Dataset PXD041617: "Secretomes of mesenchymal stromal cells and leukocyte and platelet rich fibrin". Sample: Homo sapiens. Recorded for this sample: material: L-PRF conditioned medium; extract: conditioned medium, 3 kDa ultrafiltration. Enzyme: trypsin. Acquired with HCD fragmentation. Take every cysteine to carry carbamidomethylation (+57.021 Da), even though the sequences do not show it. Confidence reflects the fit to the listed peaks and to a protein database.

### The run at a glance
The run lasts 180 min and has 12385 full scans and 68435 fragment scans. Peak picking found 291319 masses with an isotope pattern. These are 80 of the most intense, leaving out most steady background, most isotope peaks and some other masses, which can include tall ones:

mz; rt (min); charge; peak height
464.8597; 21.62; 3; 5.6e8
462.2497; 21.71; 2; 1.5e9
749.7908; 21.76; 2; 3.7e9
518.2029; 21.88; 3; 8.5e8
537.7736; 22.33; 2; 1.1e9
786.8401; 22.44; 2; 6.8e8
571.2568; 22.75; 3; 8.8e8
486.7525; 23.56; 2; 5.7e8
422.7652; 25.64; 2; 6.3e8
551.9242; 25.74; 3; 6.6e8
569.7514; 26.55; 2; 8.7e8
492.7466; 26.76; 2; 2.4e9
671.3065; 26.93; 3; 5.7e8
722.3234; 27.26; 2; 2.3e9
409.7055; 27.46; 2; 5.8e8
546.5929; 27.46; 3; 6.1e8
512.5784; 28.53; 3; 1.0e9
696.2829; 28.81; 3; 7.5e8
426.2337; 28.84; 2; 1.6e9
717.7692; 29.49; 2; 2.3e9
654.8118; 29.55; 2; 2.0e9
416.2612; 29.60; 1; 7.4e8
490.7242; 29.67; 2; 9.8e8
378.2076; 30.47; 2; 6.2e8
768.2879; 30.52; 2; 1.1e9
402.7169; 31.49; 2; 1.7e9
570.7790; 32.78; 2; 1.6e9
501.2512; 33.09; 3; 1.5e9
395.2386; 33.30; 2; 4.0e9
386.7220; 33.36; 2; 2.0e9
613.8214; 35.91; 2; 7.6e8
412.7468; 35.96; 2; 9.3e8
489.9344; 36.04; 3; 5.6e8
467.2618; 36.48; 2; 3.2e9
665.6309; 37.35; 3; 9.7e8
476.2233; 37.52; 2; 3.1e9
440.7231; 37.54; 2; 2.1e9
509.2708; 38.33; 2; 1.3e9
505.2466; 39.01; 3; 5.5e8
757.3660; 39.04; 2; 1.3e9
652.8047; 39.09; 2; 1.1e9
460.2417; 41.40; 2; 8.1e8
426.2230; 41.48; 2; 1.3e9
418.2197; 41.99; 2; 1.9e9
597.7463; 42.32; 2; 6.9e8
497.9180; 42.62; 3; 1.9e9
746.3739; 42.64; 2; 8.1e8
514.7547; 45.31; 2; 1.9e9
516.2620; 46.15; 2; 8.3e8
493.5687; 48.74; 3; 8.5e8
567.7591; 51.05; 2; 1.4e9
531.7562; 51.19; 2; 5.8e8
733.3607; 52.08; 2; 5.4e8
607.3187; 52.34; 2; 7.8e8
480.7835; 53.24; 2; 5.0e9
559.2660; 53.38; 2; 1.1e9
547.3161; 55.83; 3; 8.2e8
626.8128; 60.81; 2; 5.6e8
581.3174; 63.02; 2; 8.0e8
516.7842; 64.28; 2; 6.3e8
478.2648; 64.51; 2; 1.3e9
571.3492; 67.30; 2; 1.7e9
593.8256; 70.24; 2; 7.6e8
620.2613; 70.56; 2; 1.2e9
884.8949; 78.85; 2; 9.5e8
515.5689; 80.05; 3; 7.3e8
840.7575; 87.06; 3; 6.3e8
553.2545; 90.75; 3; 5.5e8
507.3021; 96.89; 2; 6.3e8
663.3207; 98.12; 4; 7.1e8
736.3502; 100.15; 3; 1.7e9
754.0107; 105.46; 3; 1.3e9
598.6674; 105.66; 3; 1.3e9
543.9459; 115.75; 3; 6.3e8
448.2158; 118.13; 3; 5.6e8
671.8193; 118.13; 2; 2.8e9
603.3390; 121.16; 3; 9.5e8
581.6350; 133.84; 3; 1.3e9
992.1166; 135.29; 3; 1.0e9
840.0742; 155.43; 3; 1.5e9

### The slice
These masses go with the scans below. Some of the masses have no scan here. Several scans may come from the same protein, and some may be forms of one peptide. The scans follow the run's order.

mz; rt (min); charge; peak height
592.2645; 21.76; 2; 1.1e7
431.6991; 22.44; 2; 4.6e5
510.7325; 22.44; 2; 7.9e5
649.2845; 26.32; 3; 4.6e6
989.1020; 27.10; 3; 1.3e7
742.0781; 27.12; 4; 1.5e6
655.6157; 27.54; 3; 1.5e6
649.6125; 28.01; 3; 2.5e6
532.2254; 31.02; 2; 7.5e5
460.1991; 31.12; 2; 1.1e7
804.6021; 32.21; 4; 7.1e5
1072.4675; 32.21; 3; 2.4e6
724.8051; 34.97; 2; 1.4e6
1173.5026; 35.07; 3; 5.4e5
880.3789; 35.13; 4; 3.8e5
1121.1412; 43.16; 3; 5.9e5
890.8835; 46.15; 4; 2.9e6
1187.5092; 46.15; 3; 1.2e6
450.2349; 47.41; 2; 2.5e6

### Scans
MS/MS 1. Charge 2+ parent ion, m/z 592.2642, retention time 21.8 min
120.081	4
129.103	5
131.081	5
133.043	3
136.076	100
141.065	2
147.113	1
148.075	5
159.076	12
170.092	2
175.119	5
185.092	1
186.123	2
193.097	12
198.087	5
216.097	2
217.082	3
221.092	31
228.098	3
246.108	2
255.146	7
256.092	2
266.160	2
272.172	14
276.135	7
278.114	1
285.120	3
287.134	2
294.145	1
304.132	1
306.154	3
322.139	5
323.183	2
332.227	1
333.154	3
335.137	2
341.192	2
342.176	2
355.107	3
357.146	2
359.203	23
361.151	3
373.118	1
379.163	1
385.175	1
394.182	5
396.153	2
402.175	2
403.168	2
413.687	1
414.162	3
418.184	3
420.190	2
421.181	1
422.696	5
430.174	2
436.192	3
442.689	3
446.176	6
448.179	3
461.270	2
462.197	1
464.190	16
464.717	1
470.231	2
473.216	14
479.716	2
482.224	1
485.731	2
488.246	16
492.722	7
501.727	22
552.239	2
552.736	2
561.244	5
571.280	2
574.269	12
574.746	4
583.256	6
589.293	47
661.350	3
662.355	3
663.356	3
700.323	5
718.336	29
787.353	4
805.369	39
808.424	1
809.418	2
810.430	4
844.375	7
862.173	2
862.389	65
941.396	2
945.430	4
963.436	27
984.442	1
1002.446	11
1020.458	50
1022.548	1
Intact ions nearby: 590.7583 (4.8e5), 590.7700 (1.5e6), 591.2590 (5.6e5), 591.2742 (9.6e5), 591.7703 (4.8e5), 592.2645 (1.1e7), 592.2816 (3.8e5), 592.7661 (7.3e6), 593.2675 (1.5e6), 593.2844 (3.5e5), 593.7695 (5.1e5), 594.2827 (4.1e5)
Fragment assignments: 131.081 is int. GT-CO, 136.076 is Y immonium, 141.065 is int. GT-H2O, 159.076 is int. GT, 175.119 is y1, 185.092 is int. SP, 193.097 is a2, 198.087 is int. GTG-H2O, 216.097 is int. GTG, 217.082 is int. SE, 221.092 is b2, 228.098 is int. TGS-H2O, 246.108 is int. TGS, 255.146 is y2-NH3, 272.172 is y2, 294.145 is a3, 304.132 is b3-H2O, 322.139 is b3, 341.192 is y3-H2O, 342.176 is y3-NH3, 359.203 is y3, 361.151 is b4-H2O, 379.163 is b4, 394.182 is y7-H2O(2+), 422.696 is y8-H2O(2+), 448.179 is b5-H2O, 470.231 is y4-H2O, 473.216 is y9-H2O(2+), 482.224 is y9(2+), 488.246 is y4, 501.727 is y10-H2O(2+), 571.280 is y5-H2O, 583.256 is parent-H2O(2+), 589.293 is y5, 700.323 is y6-H2O, 718.336 is y6, 787.353 is y7-H2O, 805.369 is y7, 844.375 is y8-H2O, 862.389 is y8, 945.430 is y9-H2O, 963.436 is y9, 1002.446 is y10-H2O, 1020.458 is y10
Putative peptide: YGTGSETESPR (confidence 99%)
Protein: Fibrinogen alpha chain (FGA, P02671)

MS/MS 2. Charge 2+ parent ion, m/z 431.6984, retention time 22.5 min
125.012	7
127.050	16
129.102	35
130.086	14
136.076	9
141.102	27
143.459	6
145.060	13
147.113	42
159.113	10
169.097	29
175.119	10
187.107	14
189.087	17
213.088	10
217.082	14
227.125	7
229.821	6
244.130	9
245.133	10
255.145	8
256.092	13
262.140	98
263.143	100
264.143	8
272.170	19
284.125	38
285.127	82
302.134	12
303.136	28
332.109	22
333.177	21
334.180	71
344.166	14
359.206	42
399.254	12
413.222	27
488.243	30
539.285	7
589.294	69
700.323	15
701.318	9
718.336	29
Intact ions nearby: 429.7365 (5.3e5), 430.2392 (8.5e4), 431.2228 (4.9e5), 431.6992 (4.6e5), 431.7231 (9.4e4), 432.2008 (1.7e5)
Relative to scan 1, this peptide measures about 321.13 Da lighter. Shared peaks include scan 1's y1, y2, y3, y4, y5 and y6.
Fragment assignments: 127.050 is b2-H2O, 145.060 is b2, 175.119 is y1, 255.145 is y2-NH3, 256.092 is b3-H2O, 272.170 is y2, 359.206 is y3, 488.243 is y4, 589.294 is y5, 700.323 is y6-H2O, 701.318 is y6-NH3, 718.336 is y6
Putative peptide: GSETESPR (confidence 99%)
Protein: Fibrinogen alpha chain (FGA, P02671)

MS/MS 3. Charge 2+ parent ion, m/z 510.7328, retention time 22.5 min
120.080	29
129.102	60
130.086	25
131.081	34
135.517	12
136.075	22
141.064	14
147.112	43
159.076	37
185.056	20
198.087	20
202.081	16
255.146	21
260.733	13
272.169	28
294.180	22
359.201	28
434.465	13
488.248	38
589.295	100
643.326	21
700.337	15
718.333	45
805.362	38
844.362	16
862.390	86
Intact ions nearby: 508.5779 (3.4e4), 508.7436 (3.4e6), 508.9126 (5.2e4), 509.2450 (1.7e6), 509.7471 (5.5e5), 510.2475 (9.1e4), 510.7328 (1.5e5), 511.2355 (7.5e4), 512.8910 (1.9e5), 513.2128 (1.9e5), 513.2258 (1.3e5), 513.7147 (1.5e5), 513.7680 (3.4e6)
Relative to scan 2, the neutral mass is about 158.07 Da heavier. The two peak together, so the shorter may have broken off the longer in the ion source. The peaks in common include that scan's y2, y3, y4, y5 and y6.
Fragment assignments: 131.081 is a2, 141.064 is b2-H2O, 159.076 is b2, 198.087 is b3-H2O, 255.146 is y2-NH3, 272.169 is y2, 359.201 is y3, 488.248 is y4, 589.295 is y5, 700.337 is y6-H2O, 718.333 is y6, 805.362 is y7, 862.390 is y8
Putative peptide: GTGSETESPR (confidence 99%)
Protein: Fibrinogen alpha chain (FGA, P02671)

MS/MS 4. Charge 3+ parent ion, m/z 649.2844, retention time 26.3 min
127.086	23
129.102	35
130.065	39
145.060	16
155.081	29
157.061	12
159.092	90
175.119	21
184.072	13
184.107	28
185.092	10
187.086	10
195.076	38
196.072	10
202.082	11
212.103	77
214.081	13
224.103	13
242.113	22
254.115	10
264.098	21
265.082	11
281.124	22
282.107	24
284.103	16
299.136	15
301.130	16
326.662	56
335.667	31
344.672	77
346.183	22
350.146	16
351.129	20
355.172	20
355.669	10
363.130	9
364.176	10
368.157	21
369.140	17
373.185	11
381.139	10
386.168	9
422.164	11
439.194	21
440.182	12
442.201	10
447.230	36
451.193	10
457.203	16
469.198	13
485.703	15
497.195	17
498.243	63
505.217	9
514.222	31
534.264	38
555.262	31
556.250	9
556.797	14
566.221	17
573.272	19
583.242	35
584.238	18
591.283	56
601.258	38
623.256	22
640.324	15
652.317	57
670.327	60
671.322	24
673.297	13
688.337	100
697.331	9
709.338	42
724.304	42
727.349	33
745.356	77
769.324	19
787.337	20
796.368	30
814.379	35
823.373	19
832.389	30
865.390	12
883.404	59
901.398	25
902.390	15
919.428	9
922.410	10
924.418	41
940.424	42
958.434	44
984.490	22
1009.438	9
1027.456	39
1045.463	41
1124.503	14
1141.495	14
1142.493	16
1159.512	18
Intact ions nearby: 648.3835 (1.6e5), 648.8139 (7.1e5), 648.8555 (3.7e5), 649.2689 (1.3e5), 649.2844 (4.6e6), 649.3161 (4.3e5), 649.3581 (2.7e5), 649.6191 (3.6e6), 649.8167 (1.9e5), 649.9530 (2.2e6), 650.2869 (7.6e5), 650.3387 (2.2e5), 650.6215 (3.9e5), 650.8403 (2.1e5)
Fragment assignments: -
Putative peptide: unidentified

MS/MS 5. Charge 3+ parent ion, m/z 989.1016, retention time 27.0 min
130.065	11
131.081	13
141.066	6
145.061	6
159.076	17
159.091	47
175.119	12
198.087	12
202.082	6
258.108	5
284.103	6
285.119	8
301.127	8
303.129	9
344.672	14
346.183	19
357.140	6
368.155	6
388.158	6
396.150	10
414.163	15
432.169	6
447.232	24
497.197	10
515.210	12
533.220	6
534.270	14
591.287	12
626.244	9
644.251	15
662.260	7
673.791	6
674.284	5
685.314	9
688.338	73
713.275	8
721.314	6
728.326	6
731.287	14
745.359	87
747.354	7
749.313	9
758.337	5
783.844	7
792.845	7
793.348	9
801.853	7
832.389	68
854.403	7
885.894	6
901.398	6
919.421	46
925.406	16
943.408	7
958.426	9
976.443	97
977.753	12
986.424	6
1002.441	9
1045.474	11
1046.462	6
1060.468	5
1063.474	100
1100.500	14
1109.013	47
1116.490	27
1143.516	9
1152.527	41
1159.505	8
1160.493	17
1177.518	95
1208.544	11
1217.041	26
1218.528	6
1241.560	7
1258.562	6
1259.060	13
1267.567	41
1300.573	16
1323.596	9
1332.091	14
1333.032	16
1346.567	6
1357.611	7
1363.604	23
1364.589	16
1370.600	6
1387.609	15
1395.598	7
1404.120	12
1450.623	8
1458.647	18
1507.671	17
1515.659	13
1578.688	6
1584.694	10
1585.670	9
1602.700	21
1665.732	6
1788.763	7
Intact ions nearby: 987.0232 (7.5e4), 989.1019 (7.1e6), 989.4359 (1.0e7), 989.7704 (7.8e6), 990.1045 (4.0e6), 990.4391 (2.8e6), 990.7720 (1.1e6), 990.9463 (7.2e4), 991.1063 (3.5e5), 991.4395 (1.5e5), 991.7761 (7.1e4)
Fragment assignments: 131.081 is a2, 141.066 is b2-H2O, 145.061 is int. GS, 159.076 is b2, 159.091 is W immonium, 175.119 is y1, 198.087 is b3-H2O, 202.082 is int. NS, 285.119 is b4-H2O, 301.127 is int. WN, 303.129 is b4, 344.672 is y7(2+), 346.183 is y3, 388.158 is int. SWN, 414.163 is b5-H2O, 432.169 is b5, 447.232 is y4, 515.210 is b6-H2O, 533.220 is b6, 591.287 is y6, 644.251 is b7-H2O, 662.260 is b7, 673.791 is y14-NH3(2+), 688.338 is y7, 721.314 is b15-NH3(2+), 728.326 is y8-NH3, 731.287 is b8-H2O, 745.359 is y8, 758.337 is b16(2+), 792.845 is b17-H2O(2+), 793.348 is b17-NH3(2+), 801.853 is b17(2+), 832.389 is y9, 885.894 is b18-H2O(2+), 919.421 is y10, 925.406 is y20(2+), 943.408 is b19-NH3(2+), 958.426 is y11-H2O, 976.443 is y11, 986.424 is b20-H2O(2+), 1002.441 is b10, 1045.474 is y12-H2O, 1060.468 is y22(2+), 1063.474 is y12, 1100.500 is y23-NH3(2+), 1109.013 is y23(2+), 1116.490 is b11, 1143.516 is y24-H2O(2+), 1152.527 is y24(2+), 1159.505 is y13-H2O, 1160.493 is y13-NH3, 1177.518 is y13, 1217.041 is y25(2+), 1258.562 is y26-H2O(2+), 1259.060 is y26-NH3(2+), 1267.567 is y26(2+), 1300.573 is b13, 1332.091 is y27(2+), 1346.567 is y14-NH3, 1363.604 is y14, 1387.609 is b14, 1395.598 is y29-NH3(2+), 1404.120 is y29(2+), 1450.623 is y15, 1458.647 is b15, 1515.659 is b16, 1578.688 is y17, 1584.694 is b17-H2O, 1585.670 is b17-NH3, 1602.700 is b17, 1665.732 is y18, 1788.763 is b18
Putative peptide: GTGSETESPRNPSSAGSWNSGSSGPGSTGNR (confidence 99%)
Protein: Fibrinogen alpha chain (FGA, P02671)

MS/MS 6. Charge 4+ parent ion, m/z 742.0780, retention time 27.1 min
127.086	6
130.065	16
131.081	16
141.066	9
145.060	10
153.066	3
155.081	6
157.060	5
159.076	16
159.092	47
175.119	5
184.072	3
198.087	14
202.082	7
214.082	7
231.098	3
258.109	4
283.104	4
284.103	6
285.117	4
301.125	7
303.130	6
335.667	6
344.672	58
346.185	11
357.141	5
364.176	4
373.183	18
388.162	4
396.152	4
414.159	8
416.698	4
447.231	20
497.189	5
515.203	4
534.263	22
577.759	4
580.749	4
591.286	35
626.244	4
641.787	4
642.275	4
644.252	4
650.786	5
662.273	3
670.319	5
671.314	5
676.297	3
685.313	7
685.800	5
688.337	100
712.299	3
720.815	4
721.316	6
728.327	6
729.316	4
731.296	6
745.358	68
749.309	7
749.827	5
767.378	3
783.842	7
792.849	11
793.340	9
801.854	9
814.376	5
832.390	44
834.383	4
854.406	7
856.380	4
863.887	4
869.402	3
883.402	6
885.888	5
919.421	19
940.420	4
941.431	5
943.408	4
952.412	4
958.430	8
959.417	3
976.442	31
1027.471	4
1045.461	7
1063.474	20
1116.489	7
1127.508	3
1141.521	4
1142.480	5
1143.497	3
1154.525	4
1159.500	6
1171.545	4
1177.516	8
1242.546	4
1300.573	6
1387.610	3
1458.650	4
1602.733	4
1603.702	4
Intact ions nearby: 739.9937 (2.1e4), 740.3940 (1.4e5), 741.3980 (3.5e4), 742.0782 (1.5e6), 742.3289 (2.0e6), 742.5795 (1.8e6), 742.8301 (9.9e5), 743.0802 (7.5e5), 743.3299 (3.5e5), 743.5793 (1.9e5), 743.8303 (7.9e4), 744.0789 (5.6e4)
Same neutral mass as scan 5, at another charge and at about the same time. Shared peaks include that scan's y7, y7(2+), y8, y9, y10, y11, y12 and y13.
Fragment assignments: 127.086 is int. GP-CO, 131.081 is a2, 141.066 is b2-H2O, 145.060 is int. GS, 155.081 is int. GP, 159.076 is b2, 159.092 is W immonium, 175.119 is y1, 184.072 is int. NS-H2O, 198.087 is b3-H2O, 202.082 is int. NS, 231.098 is int. ET, 285.117 is b4-H2O, 303.130 is b4, 335.667 is y7-H2O(2+), 344.672 is y7(2+), 346.185 is y3, 364.176 is y8-H2O(2+), 373.183 is y8(2+), 388.162 is int. SWN, 414.159 is b5-H2O, 416.698 is y9(2+), 447.231 is y4, 534.263 is y5, 580.749 is y13-NH3(2+), 591.286 is y6, 641.787 is b13-H2O(2+), 642.275 is b13-NH3(2+), 644.252 is b7-H2O, 650.786 is b13(2+), 670.319 is y7-H2O, 671.314 is y7-NH3, 685.800 is b14-NH3(2+), 688.337 is y7, 720.815 is b15-H2O(2+), 721.316 is b15-NH3(2+), 728.327 is y8-NH3, 745.358 is y8, 749.827 is b16-NH3(2+), 792.849 is b17-H2O(2+), 793.340 is b17-NH3(2+), 801.854 is b17(2+), 814.376 is y9-H2O, 832.390 is y9, 885.888 is b18-H2O(2+), 919.421 is y10, 943.408 is b19-NH3(2+), 958.430 is y11-H2O, 959.417 is y11-NH3, 976.442 is y11, 1045.461 is y12-H2O, 1063.474 is y12, 1116.489 is b11, 1159.500 is y13-H2O, 1177.516 is y13, 1300.573 is b13, 1387.610 is b14, 1458.650 is b15
Putative peptide: GTGSETESPRNPSSAGSWNSGSSGPGSTGNR (confidence 99%)
Protein: Fibrinogen alpha chain (FGA, P02671)

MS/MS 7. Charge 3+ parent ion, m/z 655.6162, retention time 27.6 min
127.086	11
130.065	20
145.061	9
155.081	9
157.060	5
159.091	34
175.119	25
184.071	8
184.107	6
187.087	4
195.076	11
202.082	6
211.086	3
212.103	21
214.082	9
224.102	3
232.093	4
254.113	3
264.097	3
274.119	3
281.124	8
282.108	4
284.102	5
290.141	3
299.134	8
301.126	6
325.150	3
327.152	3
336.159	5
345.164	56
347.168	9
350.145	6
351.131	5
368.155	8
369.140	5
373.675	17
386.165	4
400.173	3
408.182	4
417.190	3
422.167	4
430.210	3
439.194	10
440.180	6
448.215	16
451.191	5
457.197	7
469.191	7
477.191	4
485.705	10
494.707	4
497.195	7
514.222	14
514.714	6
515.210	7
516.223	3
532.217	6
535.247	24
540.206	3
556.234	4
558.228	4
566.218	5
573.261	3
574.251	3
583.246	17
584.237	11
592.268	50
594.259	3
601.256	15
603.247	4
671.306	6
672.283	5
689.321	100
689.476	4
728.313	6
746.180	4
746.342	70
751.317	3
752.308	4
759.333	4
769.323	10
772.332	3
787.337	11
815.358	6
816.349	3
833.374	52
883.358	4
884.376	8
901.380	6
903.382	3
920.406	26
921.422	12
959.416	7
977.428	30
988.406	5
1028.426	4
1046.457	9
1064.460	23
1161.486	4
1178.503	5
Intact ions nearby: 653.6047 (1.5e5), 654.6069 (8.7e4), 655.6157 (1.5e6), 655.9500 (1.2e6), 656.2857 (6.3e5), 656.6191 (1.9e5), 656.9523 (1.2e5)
Fragment assignments: 127.086 is int. GP-CO, 145.061 is int. GS, 155.081 is int. GP, 159.091 is W immonium, 175.119 is y1, 184.071 is int. NS-H2O, 184.107 is a2, 195.076 is b2-NH3, 202.082 is int. NS, 212.103 is b2, 214.082 is int. SGS-H2O, 232.093 is int. SGS, 274.119 is int. SW, 281.124 is b3-H2O, 282.108 is b3-NH3, 299.134 is b3, 336.159 is y7-H2O(2+), 345.164 is y7(2+), 347.168 is y3, 368.155 is b4-H2O, 369.140 is b4-NH3, 373.675 is y8(2+), 386.165 is b4, 408.182 is y9-H2O(2+), 417.190 is y9(2+), 439.194 is b5-H2O, 440.180 is b5-NH3, 448.215 is y4, 497.195 is b6-NH3, 514.222 is b6, 515.210 is int. PGSTGN(+0.98), 535.247 is y5, 573.261 is a7, 583.246 is b7-H2O, 584.237 is b7-NH3, 592.268 is y6, 601.256 is b7, 671.306 is y7-H2O, 689.321 is y7, 746.342 is y8, 769.323 is b8-H2O, 787.337 is b8, 815.358 is y9-H2O, 816.349 is y9-NH3, 833.374 is y9, 901.380 is b9, 903.382 is y10-NH3, 920.406 is y10, 959.416 is y11-H2O, 977.428 is y11, 988.406 is b10, 1046.457 is y12-H2O, 1064.460 is y12, 1161.486 is y13-NH3, 1178.503 is y13
Putative peptide: NPSSAGSWNSGSSGPGSTGN(+0.98)R (confidence 98%)
Protein: Fibrinogen alpha chain (FGA, P02671)

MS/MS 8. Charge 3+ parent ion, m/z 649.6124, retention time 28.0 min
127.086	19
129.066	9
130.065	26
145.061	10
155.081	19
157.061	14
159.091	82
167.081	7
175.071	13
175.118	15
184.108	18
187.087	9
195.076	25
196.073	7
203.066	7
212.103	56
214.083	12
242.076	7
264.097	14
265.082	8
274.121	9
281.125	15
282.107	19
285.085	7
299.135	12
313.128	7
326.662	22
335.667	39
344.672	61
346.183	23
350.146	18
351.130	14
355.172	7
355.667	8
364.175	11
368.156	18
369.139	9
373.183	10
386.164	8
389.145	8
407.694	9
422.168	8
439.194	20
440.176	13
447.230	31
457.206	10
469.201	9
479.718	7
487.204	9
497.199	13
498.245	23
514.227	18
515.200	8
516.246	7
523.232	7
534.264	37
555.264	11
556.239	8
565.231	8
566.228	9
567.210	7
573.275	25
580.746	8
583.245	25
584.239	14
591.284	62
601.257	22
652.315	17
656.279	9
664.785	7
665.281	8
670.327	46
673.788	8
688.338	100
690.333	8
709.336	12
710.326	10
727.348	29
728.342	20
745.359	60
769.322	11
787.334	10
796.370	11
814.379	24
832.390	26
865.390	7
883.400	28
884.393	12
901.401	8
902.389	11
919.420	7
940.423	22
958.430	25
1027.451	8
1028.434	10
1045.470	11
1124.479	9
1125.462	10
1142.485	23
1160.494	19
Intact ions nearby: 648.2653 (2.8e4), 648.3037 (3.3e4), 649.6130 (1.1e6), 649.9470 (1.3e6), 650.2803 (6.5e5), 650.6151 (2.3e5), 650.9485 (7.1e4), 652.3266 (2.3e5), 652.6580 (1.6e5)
Against scan 7, this peptide measures about 18.01 Da lighter. The peaks in common include scan 7's b2, b3, b4, b6, b7, b8 and y1. Moved by the same mass: scan 7's y13 to 1160.494.
Fragment assignments: 127.086 is int. GP-CO, 129.066 is int. AG, 145.061 is int. GS, 155.081 is int. GP, 157.061 is int. SS-H2O, 159.091 is W immonium, 175.071 is int. SS, 175.118 is y1, 184.108 is a2, 195.076 is b2-NH3, 212.103 is b2, 242.076 is int. N(-17.03)SG, 274.121 is int. SW, 281.125 is b3-H2O, 282.107 is b3-NH3, 299.135 is b3, 335.667 is y7-H2O(2+), 344.672 is y7(2+), 346.183 is y3, 364.175 is y8-H2O(2+), 368.156 is b4-H2O, 369.139 is b4-NH3, 373.183 is y8(2+), 386.164 is b4, 407.694 is y9-H2O(2+), 439.194 is b5-H2O, 440.176 is b5-NH3, 447.230 is y4, 457.206 is b5, 479.718 is y11-H2O(2+), 497.199 is b6-NH3, 514.227 is b6, 523.232 is y12-H2O(2+), 534.264 is y5, 573.275 is y6-H2O, 580.746 is y13(2+), 583.245 is b7-H2O, 591.284 is y6, 601.257 is b7, 664.785 is y14-H2O(2+), 665.281 is y14-NH3(2+), 670.327 is y7-H2O, 673.788 is y14(2+), 688.338 is y7, 727.348 is y8-H2O, 745.359 is y8, 769.322 is b8-H2O, 787.334 is b8, 814.379 is y9-H2O, 832.390 is y9, 902.389 is y10-NH3, 919.420 is y10, 958.430 is y11-H2O, 1045.470 is y12-H2O, 1142.485 is y13-H2O, 1160.494 is y13
Putative peptide: NPSSAGSWN(-17.03)SGSSGPGSTGNR (confidence 70%)
Protein: Fibrinogen alpha chain (FGA, P02671), if the peptide is right

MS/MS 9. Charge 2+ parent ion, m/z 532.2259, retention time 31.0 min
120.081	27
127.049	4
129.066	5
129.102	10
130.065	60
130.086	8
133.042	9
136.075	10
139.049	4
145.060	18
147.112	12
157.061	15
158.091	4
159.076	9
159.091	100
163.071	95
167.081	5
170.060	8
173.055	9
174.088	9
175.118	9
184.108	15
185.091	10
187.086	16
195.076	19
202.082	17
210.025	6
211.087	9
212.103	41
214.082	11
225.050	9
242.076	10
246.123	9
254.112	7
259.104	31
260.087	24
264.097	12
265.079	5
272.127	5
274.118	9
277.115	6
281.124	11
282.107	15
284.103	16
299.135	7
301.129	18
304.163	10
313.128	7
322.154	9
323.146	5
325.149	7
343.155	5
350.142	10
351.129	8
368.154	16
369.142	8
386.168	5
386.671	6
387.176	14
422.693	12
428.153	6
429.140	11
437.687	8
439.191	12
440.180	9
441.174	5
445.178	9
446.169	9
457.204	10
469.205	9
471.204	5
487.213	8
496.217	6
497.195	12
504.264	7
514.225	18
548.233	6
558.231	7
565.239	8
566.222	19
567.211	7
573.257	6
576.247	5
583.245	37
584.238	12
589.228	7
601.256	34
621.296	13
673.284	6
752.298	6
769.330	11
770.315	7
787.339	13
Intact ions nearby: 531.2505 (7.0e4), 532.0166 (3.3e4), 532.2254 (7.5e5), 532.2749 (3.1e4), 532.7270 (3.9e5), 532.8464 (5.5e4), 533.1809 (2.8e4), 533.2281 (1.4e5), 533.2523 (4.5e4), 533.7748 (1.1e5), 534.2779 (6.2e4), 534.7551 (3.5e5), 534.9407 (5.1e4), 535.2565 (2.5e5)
Relative to scan 7, this peptide measures about 901.39 Da lighter. The peaks in common include scan 7's b2, b3, b4, b6, b7 and b8. Shifted by that mass: scan 7's y12 to 163.071 (y2 here), y13 to 277.115 (y3 here).
Fragment assignments: 129.066 is int. AG, 145.060 is y2-H2O, 159.076 is int. SA, 159.091 is W immonium, 163.071 is y2, 167.081 is int. PS-H2O, 174.088 is int. NS-CO, 184.108 is a2, 185.091 is int. PS, 195.076 is b2-NH3, 202.082 is int. NS, 212.103 is b2, 246.123 is int. SW-CO, 259.104 is y3-H2O, 260.087 is y3-NH3, 274.118 is int. SW, 277.115 is y3, 281.124 is b3-H2O, 282.107 is b3-NH3, 299.135 is b3, 301.129 is int. WN, 368.154 is b4-H2O, 369.142 is b4-NH3, 386.168 is b4, 439.191 is b5-H2O, 440.180 is b5-NH3, 445.178 is y4-H2O, 446.169 is y4-NH3, 457.204 is b5, 487.213 is int. PSSAGS, 496.217 is b6-H2O, 497.195 is b6-NH3, 514.225 is b6, 583.245 is b7-H2O, 584.238 is b7-NH3, 601.256 is b7, 769.330 is b8-H2O, 770.315 is b8-NH3, 787.339 is b8
Putative peptide: NPSSAGSWNSG (confidence 99%)
Protein: Fibrinogen alpha chain (FGA, P02671)

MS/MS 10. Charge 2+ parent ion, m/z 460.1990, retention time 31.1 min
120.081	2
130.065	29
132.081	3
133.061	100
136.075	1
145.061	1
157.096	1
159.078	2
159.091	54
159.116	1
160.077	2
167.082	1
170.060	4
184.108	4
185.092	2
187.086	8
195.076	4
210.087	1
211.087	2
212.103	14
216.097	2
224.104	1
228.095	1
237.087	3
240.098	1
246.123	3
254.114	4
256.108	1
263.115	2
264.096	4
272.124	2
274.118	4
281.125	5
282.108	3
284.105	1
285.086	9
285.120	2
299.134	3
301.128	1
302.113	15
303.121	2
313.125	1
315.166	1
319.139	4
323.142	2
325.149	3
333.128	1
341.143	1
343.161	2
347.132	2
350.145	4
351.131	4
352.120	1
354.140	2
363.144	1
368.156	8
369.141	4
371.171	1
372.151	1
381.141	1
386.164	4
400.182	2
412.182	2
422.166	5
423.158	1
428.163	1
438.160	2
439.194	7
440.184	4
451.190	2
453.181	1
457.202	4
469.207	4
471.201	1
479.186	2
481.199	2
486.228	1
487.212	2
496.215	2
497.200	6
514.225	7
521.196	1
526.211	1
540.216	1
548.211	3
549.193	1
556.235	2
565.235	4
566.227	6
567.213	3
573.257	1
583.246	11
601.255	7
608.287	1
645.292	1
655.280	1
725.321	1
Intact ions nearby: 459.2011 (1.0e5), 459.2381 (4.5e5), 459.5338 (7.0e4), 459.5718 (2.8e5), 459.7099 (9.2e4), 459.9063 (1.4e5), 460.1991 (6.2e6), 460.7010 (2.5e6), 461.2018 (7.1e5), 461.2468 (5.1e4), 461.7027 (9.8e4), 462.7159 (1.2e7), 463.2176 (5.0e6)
Compared with scan 9, the neutral mass is about 144.05 Da lighter. The peaks in common include that scan's b2, b3, b4, b5, b6 and b7. Moved by the same mass: that scan's y3 to 133.061 (y1 here).
Fragment assignments: 133.061 is y1, 145.061 is int. GS, 157.096 is int. PS-CO, 159.091 is W immonium, 167.082 is int. PS-H2O, 184.108 is a2, 185.092 is int. PS, 195.076 is b2-NH3, 212.103 is b2, 216.097 is int. SAG, 246.123 is int. SW-CO, 254.114 is int. PSS-H2O, 256.108 is int. SW-H2O, 272.124 is int. PSS, 274.118 is int. SW, 281.125 is b3-H2O, 282.108 is b3-NH3, 299.134 is b3, 301.128 is y2-H2O, 302.113 is y2-NH3, 319.139 is y2, 343.161 is int. PSSA, 368.156 is b4-H2O, 369.141 is b4-NH3, 386.164 is b4, 400.182 is int. PSSAG, 439.194 is b5-H2O, 451.190 is parent-H2O(2+), 457.202 is b5, 486.228 is a6, 487.212 is int. PSSAGS, 496.215 is b6-H2O, 497.200 is b6-NH3, 514.225 is b6, 573.257 is a7, 583.246 is b7-H2O, 601.255 is b7
Putative peptide: NPSSAGSWN (confidence 99%)
Protein: Fibrinogen alpha chain (FGA, P02671)

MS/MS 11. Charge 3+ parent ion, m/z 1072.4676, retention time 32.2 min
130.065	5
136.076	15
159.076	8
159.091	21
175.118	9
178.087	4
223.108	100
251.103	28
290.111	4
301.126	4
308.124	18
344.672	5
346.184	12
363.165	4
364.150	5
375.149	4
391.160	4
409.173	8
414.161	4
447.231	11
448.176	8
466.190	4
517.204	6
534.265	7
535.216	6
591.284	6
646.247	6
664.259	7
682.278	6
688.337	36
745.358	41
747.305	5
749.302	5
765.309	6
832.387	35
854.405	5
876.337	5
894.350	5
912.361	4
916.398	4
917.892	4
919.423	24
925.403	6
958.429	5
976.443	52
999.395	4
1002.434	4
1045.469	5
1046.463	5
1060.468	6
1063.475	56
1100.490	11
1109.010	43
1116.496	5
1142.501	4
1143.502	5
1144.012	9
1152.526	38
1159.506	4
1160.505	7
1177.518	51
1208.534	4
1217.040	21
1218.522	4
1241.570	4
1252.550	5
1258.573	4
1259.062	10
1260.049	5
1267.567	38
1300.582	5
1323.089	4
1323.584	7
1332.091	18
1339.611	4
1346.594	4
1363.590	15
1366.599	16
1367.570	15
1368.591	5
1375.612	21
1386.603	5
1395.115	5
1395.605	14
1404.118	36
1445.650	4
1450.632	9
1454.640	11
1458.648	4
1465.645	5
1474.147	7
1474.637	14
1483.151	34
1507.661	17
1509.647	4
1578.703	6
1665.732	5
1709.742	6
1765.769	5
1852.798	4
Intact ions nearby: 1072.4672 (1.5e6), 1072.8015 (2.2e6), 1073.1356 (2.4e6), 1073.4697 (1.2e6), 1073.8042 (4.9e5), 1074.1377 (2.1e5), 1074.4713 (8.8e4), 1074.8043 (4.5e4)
Relative to scan 5, this peptide measures about 250.10 Da heavier. The peaks in common include scan 5's y20(2+), y22(2+), y23(2+), y24(2+), y25(2+), y26(2+), y27(2+) and y29(2+). Moved by the same mass: scan 5's b2 to 409.173 (b4 here), b5 to 682.278 (b7 here), b7 to 912.361 (b9 here), b10 to 1252.550 (b12 here), b11 to 1366.599 (b13 here).
Fragment assignments: 136.076 is Y immonium, 159.076 is int. GT, 159.091 is W immonium, 175.118 is y1, 223.108 is a2, 251.103 is b2, 290.111 is b3-H2O, 308.124 is b3, 344.672 is y7(2+), 346.184 is y3, 375.149 is int. TGSE, 391.160 is b4-H2O, 409.173 is b4, 447.231 is y4, 448.176 is b5-H2O, 466.190 is b5, 534.265 is y5, 535.216 is b6-H2O, 591.284 is y6, 664.259 is b7-H2O, 682.278 is b7, 688.337 is y7, 745.358 is y8, 765.309 is b8-H2O, 832.387 is y9, 894.350 is b9-H2O, 912.361 is b9, 916.398 is y20-H2O(2+), 917.892 is b19-H2O(2+), 919.423 is y10, 925.403 is y20(2+), 958.429 is y11-H2O, 976.443 is y11, 999.395 is b10, 1045.469 is y12-H2O, 1046.463 is y12-NH3, 1060.468 is y22(2+), 1063.475 is y12, 1100.490 is y23-NH3(2+), 1109.010 is y23(2+), 1143.502 is y24-H2O(2+), 1144.012 is y24-NH3(2+), 1152.526 is y24(2+), 1159.506 is y13-H2O, 1160.505 is y13-NH3, 1177.518 is y13, 1208.534 is y25-NH3(2+), 1217.040 is y25(2+), 1252.550 is b12, 1258.573 is y26-H2O(2+), 1259.062 is y26-NH3(2+), 1267.567 is y26(2+), 1323.089 is y27-H2O(2+), 1323.584 is y27-NH3(2+), 1332.091 is y27(2+), 1363.590 is y14, 1366.599 is b13, 1375.612 is y28(2+), 1395.115 is y29-H2O(2+), 1395.605 is y29-NH3(2+), 1404.118 is y29(2+), 1445.650 is b14-H2O, 1450.632 is y15, 1454.640 is y30(2+), 1474.147 is y31-H2O(2+), 1474.637 is y31-NH3(2+), 1483.151 is y31(2+), 1507.661 is y16, 1578.703 is y17, 1665.732 is y18, 1765.769 is b18, 1852.798 is b19
Putative peptide: SYGTGSETESPRNPSSAGSWNSGSSGPGSTGNR (confidence 99%)
Protein: Fibrinogen alpha chain (FGA, P02671)

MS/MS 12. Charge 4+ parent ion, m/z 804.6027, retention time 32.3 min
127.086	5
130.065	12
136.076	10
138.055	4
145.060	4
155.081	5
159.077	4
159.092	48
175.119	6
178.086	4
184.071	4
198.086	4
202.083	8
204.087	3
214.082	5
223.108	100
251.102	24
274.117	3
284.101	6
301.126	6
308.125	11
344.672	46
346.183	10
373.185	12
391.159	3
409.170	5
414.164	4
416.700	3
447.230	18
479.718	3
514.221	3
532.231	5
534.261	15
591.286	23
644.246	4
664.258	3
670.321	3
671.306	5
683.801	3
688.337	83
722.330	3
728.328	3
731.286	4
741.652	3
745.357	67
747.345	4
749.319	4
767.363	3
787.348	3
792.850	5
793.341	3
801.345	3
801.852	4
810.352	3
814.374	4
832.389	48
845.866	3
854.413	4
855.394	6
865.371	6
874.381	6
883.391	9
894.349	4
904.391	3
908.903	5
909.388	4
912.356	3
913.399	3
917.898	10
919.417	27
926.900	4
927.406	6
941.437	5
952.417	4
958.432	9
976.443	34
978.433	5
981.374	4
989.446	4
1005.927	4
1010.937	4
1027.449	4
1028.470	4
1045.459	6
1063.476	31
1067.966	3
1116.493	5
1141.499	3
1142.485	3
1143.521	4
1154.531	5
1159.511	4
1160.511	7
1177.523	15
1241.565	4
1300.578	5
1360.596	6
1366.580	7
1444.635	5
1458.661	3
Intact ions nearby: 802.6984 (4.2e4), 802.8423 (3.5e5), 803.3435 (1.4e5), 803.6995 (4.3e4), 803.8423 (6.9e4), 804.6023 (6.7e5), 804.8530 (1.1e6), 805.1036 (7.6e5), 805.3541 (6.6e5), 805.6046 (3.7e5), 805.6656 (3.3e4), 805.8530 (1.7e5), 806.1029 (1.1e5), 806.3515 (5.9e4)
The same neutral mass as scan 11, in a different charge state and at about the same time. Recurring here: that scan's y7, y7(2+), y8, y9, y10, y11, y12 and y13.
Fragment assignments: 127.086 is int. GP-CO, 136.076 is Y immonium, 145.060 is int. GS, 155.081 is int. GP, 159.077 is int. GT, 159.092 is W immonium, 175.119 is y1, 184.071 is int. NS-H2O, 202.083 is int. NS, 223.108 is a2, 251.102 is b2, 274.117 is int. SW, 308.125 is b3, 344.672 is y7(2+), 346.183 is y3, 373.185 is y8(2+), 391.159 is b4-H2O, 409.170 is b4, 416.700 is y9(2+), 447.230 is y4, 479.718 is y11-H2O(2+), 534.261 is y5, 591.286 is y6, 664.258 is b7-H2O, 670.321 is y7-H2O, 671.306 is y7-NH3, 683.801 is b13(2+), 688.337 is y7, 728.328 is y8-NH3, 745.357 is y8, 810.352 is b16-H2O(2+), 814.374 is y9-H2O, 832.389 is y9, 845.866 is b17-H2O(2+), 874.381 is b18-H2O(2+), 883.391 is b18(2+), 894.349 is b9-H2O, 912.356 is b9, 917.898 is b19-H2O(2+), 919.417 is y10, 926.900 is b19(2+), 927.406 is b19(2+) isotope, 958.432 is y11-H2O, 976.443 is y11, 981.374 is b10-H2O, 1010.937 is b20-H2O(2+), 1045.459 is y12-H2O, 1063.476 is y12, 1067.966 is b21-H2O(2+), 1143.521 is y24-H2O(2+), 1159.511 is y13-H2O, 1177.523 is y13, 1366.580 is b13
Putative peptide: SYGTGSETESPRNPSSAGSWNSGSSGPGSTGNR (confidence 99%)
Protein: Fibrinogen alpha chain (FGA, P02671)

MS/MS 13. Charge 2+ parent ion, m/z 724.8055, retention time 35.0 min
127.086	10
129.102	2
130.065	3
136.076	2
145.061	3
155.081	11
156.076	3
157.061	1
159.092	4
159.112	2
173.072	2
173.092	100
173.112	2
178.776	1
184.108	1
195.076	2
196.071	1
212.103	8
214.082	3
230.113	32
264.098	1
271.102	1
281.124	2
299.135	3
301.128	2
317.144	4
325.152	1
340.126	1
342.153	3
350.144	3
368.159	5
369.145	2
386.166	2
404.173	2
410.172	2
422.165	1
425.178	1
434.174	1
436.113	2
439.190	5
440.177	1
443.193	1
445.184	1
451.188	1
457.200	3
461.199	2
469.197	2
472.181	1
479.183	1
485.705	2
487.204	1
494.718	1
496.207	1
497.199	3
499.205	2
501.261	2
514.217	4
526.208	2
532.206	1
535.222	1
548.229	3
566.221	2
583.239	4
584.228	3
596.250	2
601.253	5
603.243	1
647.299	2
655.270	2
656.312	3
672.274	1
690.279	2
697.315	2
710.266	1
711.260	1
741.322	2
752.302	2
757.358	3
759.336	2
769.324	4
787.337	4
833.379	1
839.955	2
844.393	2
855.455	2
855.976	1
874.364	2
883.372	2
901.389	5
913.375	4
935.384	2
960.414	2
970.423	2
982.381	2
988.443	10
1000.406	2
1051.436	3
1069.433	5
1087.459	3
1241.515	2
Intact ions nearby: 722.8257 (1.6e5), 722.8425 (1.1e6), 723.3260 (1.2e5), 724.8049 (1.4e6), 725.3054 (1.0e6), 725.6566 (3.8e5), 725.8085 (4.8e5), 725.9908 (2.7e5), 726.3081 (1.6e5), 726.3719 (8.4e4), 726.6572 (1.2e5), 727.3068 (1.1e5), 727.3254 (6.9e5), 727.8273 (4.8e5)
Compared with scan 9, the neutral mass is about 385.16 Da heavier. The peaks in common include that scan's b2, b3, b4, b5, b7 and b8. Shifted by that mass: scan 9's y2 to 548.229 (y7 here).
Fragment assignments: 145.061 is int. GS, 155.081 is y2-H2O, 159.092 is W immonium, 173.092 is y2, 184.108 is a2, 195.076 is b2-NH3, 212.103 is b2, 230.113 is y3, 281.124 is b3-H2O, 299.135 is b3, 301.128 is int. WN, 317.144 is y4, 368.159 is b4-H2O, 369.145 is b4-NH3, 386.166 is b4, 404.173 is y5, 439.190 is b5-H2O, 440.177 is b5-NH3, 443.193 is y6-H2O, 445.184 is int. GSWN, 457.200 is b5, 461.199 is y6, 496.207 is b6-H2O, 497.199 is b6-NH3, 548.229 is y7, 583.239 is b7-H2O, 584.228 is b7-NH3, 601.253 is b7, 759.336 is a8, 769.324 is b8-H2O, 787.337 is b8, 883.372 is b9-H2O, 901.389 is b9, 935.384 is y10
Putative peptide: NPSSAGSWNSGSSGPG (confidence 99%)
Protein: Fibrinogen alpha chain (FGA, P02671)

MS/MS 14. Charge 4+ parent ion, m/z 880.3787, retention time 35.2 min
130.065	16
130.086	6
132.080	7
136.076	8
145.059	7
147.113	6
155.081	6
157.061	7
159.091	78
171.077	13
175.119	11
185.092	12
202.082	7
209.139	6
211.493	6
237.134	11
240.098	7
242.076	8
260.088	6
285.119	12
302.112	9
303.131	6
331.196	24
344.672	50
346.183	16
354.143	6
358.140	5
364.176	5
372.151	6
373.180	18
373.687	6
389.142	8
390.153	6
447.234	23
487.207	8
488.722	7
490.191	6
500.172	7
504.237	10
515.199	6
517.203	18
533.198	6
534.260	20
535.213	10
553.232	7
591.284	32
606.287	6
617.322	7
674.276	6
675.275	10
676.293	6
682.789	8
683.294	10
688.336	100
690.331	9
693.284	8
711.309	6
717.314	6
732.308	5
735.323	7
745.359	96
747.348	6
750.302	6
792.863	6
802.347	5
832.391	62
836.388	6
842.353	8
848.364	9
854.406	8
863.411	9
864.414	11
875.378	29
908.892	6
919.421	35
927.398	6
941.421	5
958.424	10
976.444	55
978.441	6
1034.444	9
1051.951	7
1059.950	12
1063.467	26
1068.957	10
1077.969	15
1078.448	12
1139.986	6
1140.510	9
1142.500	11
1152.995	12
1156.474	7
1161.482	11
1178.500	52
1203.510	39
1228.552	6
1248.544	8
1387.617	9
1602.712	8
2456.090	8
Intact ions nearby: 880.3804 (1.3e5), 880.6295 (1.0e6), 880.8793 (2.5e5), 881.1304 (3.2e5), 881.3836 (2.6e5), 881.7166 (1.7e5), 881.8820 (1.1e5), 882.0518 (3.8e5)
Relative to scan 12, the neutral mass is about 303.10 Da heavier. Recurring here: scan 12's y7, y7(2+), y8, y8(2+), y9, y10, y11 and y12.
Fragment assignments: 136.076 is Y immonium, 145.059 is int. GS, 155.081 is int. GP, 159.091 is W immonium, 175.119 is y1, 185.092 is int. SP, 202.082 is b3, 242.076 is int. N(+0.98)SG-H2O, 260.088 is int. N(+0.98)SG, 285.119 is b4-H2O, 302.112 is int. WN(+0.98), 303.131 is b4, 344.672 is y7(2+), 346.183 is y3, 364.176 is y8-H2O(2+), 372.151 is b5-H2O, 373.180 is y8(2+), 447.234 is y4, 488.722 is y11(2+), 534.260 is y5, 535.213 is b6-H2O, 591.284 is y6, 674.276 is y14-NH3(2+), 682.789 is y14(2+), 683.294 is y14(2+) isotope, 688.336 is y7, 693.284 is b8-H2O, 745.359 is y8, 750.302 is b9-H2O, 832.391 is y9, 919.421 is y10, 958.424 is y11-H2O, 976.444 is y11, 1034.444 is b22(2+), 1063.467 is y12, 1068.957 is b23-H2O(2+), 1077.969 is b23(2+), 1161.482 is y13-NH3, 1178.500 is y13
Putative peptide: GGSTSYGTGSETESPRNPSSAGSWN(+0.98)SGSSGPGSTGNR (confidence 98%)
Protein: Fibrinogen alpha chain (FGA, P02671)

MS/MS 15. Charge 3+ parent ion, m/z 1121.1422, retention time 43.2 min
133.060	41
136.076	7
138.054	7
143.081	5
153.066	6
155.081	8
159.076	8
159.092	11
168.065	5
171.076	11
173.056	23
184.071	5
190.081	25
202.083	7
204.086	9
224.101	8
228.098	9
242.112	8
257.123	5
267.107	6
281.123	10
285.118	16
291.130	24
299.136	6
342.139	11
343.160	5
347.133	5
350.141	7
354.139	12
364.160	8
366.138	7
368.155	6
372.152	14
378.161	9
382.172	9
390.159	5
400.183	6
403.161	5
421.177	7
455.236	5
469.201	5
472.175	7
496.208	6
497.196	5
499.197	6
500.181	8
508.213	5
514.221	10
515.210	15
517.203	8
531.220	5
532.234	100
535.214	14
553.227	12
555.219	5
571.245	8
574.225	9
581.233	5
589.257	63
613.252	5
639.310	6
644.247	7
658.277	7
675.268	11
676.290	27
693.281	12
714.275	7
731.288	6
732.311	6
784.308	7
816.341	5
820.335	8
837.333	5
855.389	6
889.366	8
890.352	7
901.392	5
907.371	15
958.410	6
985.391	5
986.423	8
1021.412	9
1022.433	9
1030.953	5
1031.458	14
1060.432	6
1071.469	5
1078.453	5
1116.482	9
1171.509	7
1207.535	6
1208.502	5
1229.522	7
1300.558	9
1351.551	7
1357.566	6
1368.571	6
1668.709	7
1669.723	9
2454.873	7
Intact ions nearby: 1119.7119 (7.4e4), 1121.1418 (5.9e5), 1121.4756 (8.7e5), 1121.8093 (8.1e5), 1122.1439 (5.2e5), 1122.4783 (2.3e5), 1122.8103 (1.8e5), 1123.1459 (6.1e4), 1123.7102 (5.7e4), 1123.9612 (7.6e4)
Fragment assignments: 133.060 is y1, 136.076 is Y immonium, 155.081 is int. GP, 159.076 is int. GT, 159.092 is W immonium, 173.056 is y2-NH3, 184.071 is b3-H2O, 190.081 is y2, 202.083 is b3, 224.101 is int. SGP-H2O, 242.112 is int. SGP, 281.123 is int. NPS-H2O, 285.118 is b4-H2O, 291.130 is y3, 299.136 is int. NPS, 343.160 is int. PSSA, 372.152 is b5-H2O, 378.161 is y4, 390.159 is b5, 400.183 is int. PSSAG, 455.236 is int. SPRN, 514.221 is y6-H2O, 515.210 is y6-NH3, 532.234 is y6, 535.214 is b6-H2O, 553.227 is b6, 571.245 is y7-H2O, 589.257 is y7, 658.277 is y8-H2O, 676.290 is y8, 693.281 is b8-H2O, 820.335 is y10, 837.333 is b10-H2O, 889.366 is y11-H2O, 890.352 is y11-NH3, 907.371 is y11, 1021.412 is y12, 1022.433 is y22-NH3(2+), 1030.953 is y22(2+), 1351.551 is y15, 1668.709 is b17, 1669.723 is b17 isotope
Putative peptide: GGSTSYGTGSETESPRNPSSAGSWNSGSSGPGSTGN (confidence 90%)
Protein: Fibrinogen alpha chain (FGA, P02671)

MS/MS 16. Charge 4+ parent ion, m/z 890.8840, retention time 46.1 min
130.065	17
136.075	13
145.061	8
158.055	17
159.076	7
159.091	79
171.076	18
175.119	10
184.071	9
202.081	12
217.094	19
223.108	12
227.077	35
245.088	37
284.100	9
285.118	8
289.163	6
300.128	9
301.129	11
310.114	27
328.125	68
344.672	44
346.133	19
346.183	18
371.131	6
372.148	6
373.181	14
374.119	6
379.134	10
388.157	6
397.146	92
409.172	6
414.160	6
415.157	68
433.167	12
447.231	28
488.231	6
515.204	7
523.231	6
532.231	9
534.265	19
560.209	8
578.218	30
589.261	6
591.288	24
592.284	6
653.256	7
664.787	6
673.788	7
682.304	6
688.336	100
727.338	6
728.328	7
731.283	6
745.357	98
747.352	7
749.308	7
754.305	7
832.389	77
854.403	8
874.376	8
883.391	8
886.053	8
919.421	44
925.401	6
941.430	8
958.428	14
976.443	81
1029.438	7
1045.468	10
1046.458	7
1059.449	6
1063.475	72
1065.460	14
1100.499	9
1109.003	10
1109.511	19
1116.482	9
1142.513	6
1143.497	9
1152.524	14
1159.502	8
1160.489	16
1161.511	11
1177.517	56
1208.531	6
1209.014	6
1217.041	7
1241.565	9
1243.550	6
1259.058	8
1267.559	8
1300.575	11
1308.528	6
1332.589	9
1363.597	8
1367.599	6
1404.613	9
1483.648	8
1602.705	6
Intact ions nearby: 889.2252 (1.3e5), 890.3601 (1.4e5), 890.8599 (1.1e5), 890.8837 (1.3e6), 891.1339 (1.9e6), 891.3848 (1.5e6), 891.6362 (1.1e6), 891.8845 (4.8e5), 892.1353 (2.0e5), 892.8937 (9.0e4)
Against scan 14, the neutral mass is about 42.02 Da heavier. Shared peaks include scan 14's y7, y7(2+), y8, y8(2+), y9, y10, y11 and y12.
Fragment assignments: 136.075 is Y immonium, 145.061 is int. GS, 158.055 is b2, 159.076 is int. GT, 159.091 is W immonium, 175.119 is y1, 184.071 is int. NS-H2O, 202.081 is int. NS, 217.094 is a3, 227.077 is b3-H2O, 245.088 is b3, 289.163 is y2, 301.129 is int. WN, 328.125 is b4-H2O, 344.672 is y7(2+), 346.133 is b4, 346.183 is y3, 373.181 is y8(2+), 409.172 is int. TSYG, 415.157 is b5-H2O, 433.167 is b5, 447.231 is y4, 523.231 is y12-H2O(2+), 534.265 is y5, 578.218 is b6-H2O, 589.261 is y13(2+), 591.288 is y6, 653.256 is b7, 673.788 is y14-NH3(2+), 682.304 is y14(2+), 688.336 is y7, 728.328 is y8-NH3, 745.357 is y8, 754.305 is b8, 832.389 is y9, 919.421 is y10, 925.401 is y20(2+), 958.428 is y11-H2O, 976.443 is y11, 1045.468 is y12-H2O, 1046.458 is y12-NH3, 1063.475 is y12, 1100.499 is y23-NH3(2+), 1109.003 is y23(2+), 1109.511 is y23(2+) isotope, 1152.524 is y24(2+), 1159.502 is y13-H2O, 1160.489 is y13-NH3, 1177.517 is y13, 1208.531 is y25-NH3(2+), 1217.041 is y25(2+), 1259.058 is y26-NH3(2+), 1267.559 is y26(2+), 1363.597 is y14
Putative peptide: (+43.01)-GGSTSYGTGSETESPRNPSSAGSWNSGSSGPGSTGNR (confidence 90%)
Protein: Fibrinogen alpha chain (FGA, P02671)

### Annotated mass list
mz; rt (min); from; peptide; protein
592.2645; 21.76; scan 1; YGTGSETESPR; FGA
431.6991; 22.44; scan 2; GSETESPR; FGA
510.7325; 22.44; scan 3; GTGSETESPR; FGA
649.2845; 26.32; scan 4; unknown; -
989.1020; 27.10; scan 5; GTGSETESPRNPSSAGSWNSGSSGPGSTGNR; FGA
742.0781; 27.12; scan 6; GTGSETESPRNPSSAGSWNSGSSGPGSTGNR; FGA
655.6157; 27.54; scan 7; NPSSAGSWNSGSSGPGSTGN(+0.98)R; FGA
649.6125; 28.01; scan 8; NPSSAGSWN(-17.03)SGSSGPGSTGNR (uncertain); FGA, if the peptide is right
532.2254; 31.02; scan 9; NPSSAGSWNSG; FGA
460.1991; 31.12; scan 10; NPSSAGSWN; FGA
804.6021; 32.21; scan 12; SYGTGSETESPRNPSSAGSWNSGSSGPGSTGNR; FGA
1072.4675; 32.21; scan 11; SYGTGSETESPRNPSSAGSWNSGSSGPGSTGNR; FGA
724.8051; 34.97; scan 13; NPSSAGSWNSGSSGPG; FGA
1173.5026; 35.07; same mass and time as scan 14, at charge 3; GGSTSYGTGSETESPRNPSSAGSWN(+0.98)SGSSGPGSTGNR; FGA
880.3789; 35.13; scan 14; GGSTSYGTGSETESPRNPSSAGSWN(+0.98)SGSSGPGSTGNR; FGA
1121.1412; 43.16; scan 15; GGSTSYGTGSETESPRNPSSAGSWNSGSSGPGSTGN; FGA
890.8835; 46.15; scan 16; (+43.01)-GGSTSYGTGSETESPRNPSSAGSWNSGSSGPGSTGNR; FGA
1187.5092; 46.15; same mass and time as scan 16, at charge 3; (+43.01)-GGSTSYGTGSETESPRNPSSAGSWNSGSSGPGSTGNR; FGA
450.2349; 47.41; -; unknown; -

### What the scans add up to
- Scans 1, 2, 3, 5, 6, 7, 9, 10, 11, 12, 13, 14, 15 and 16: 11 peptides of Fibrinogen alpha chain (FGA, P02671). These scans cover residues 272-308 of its 866 residues. Scan 8 may belong here too.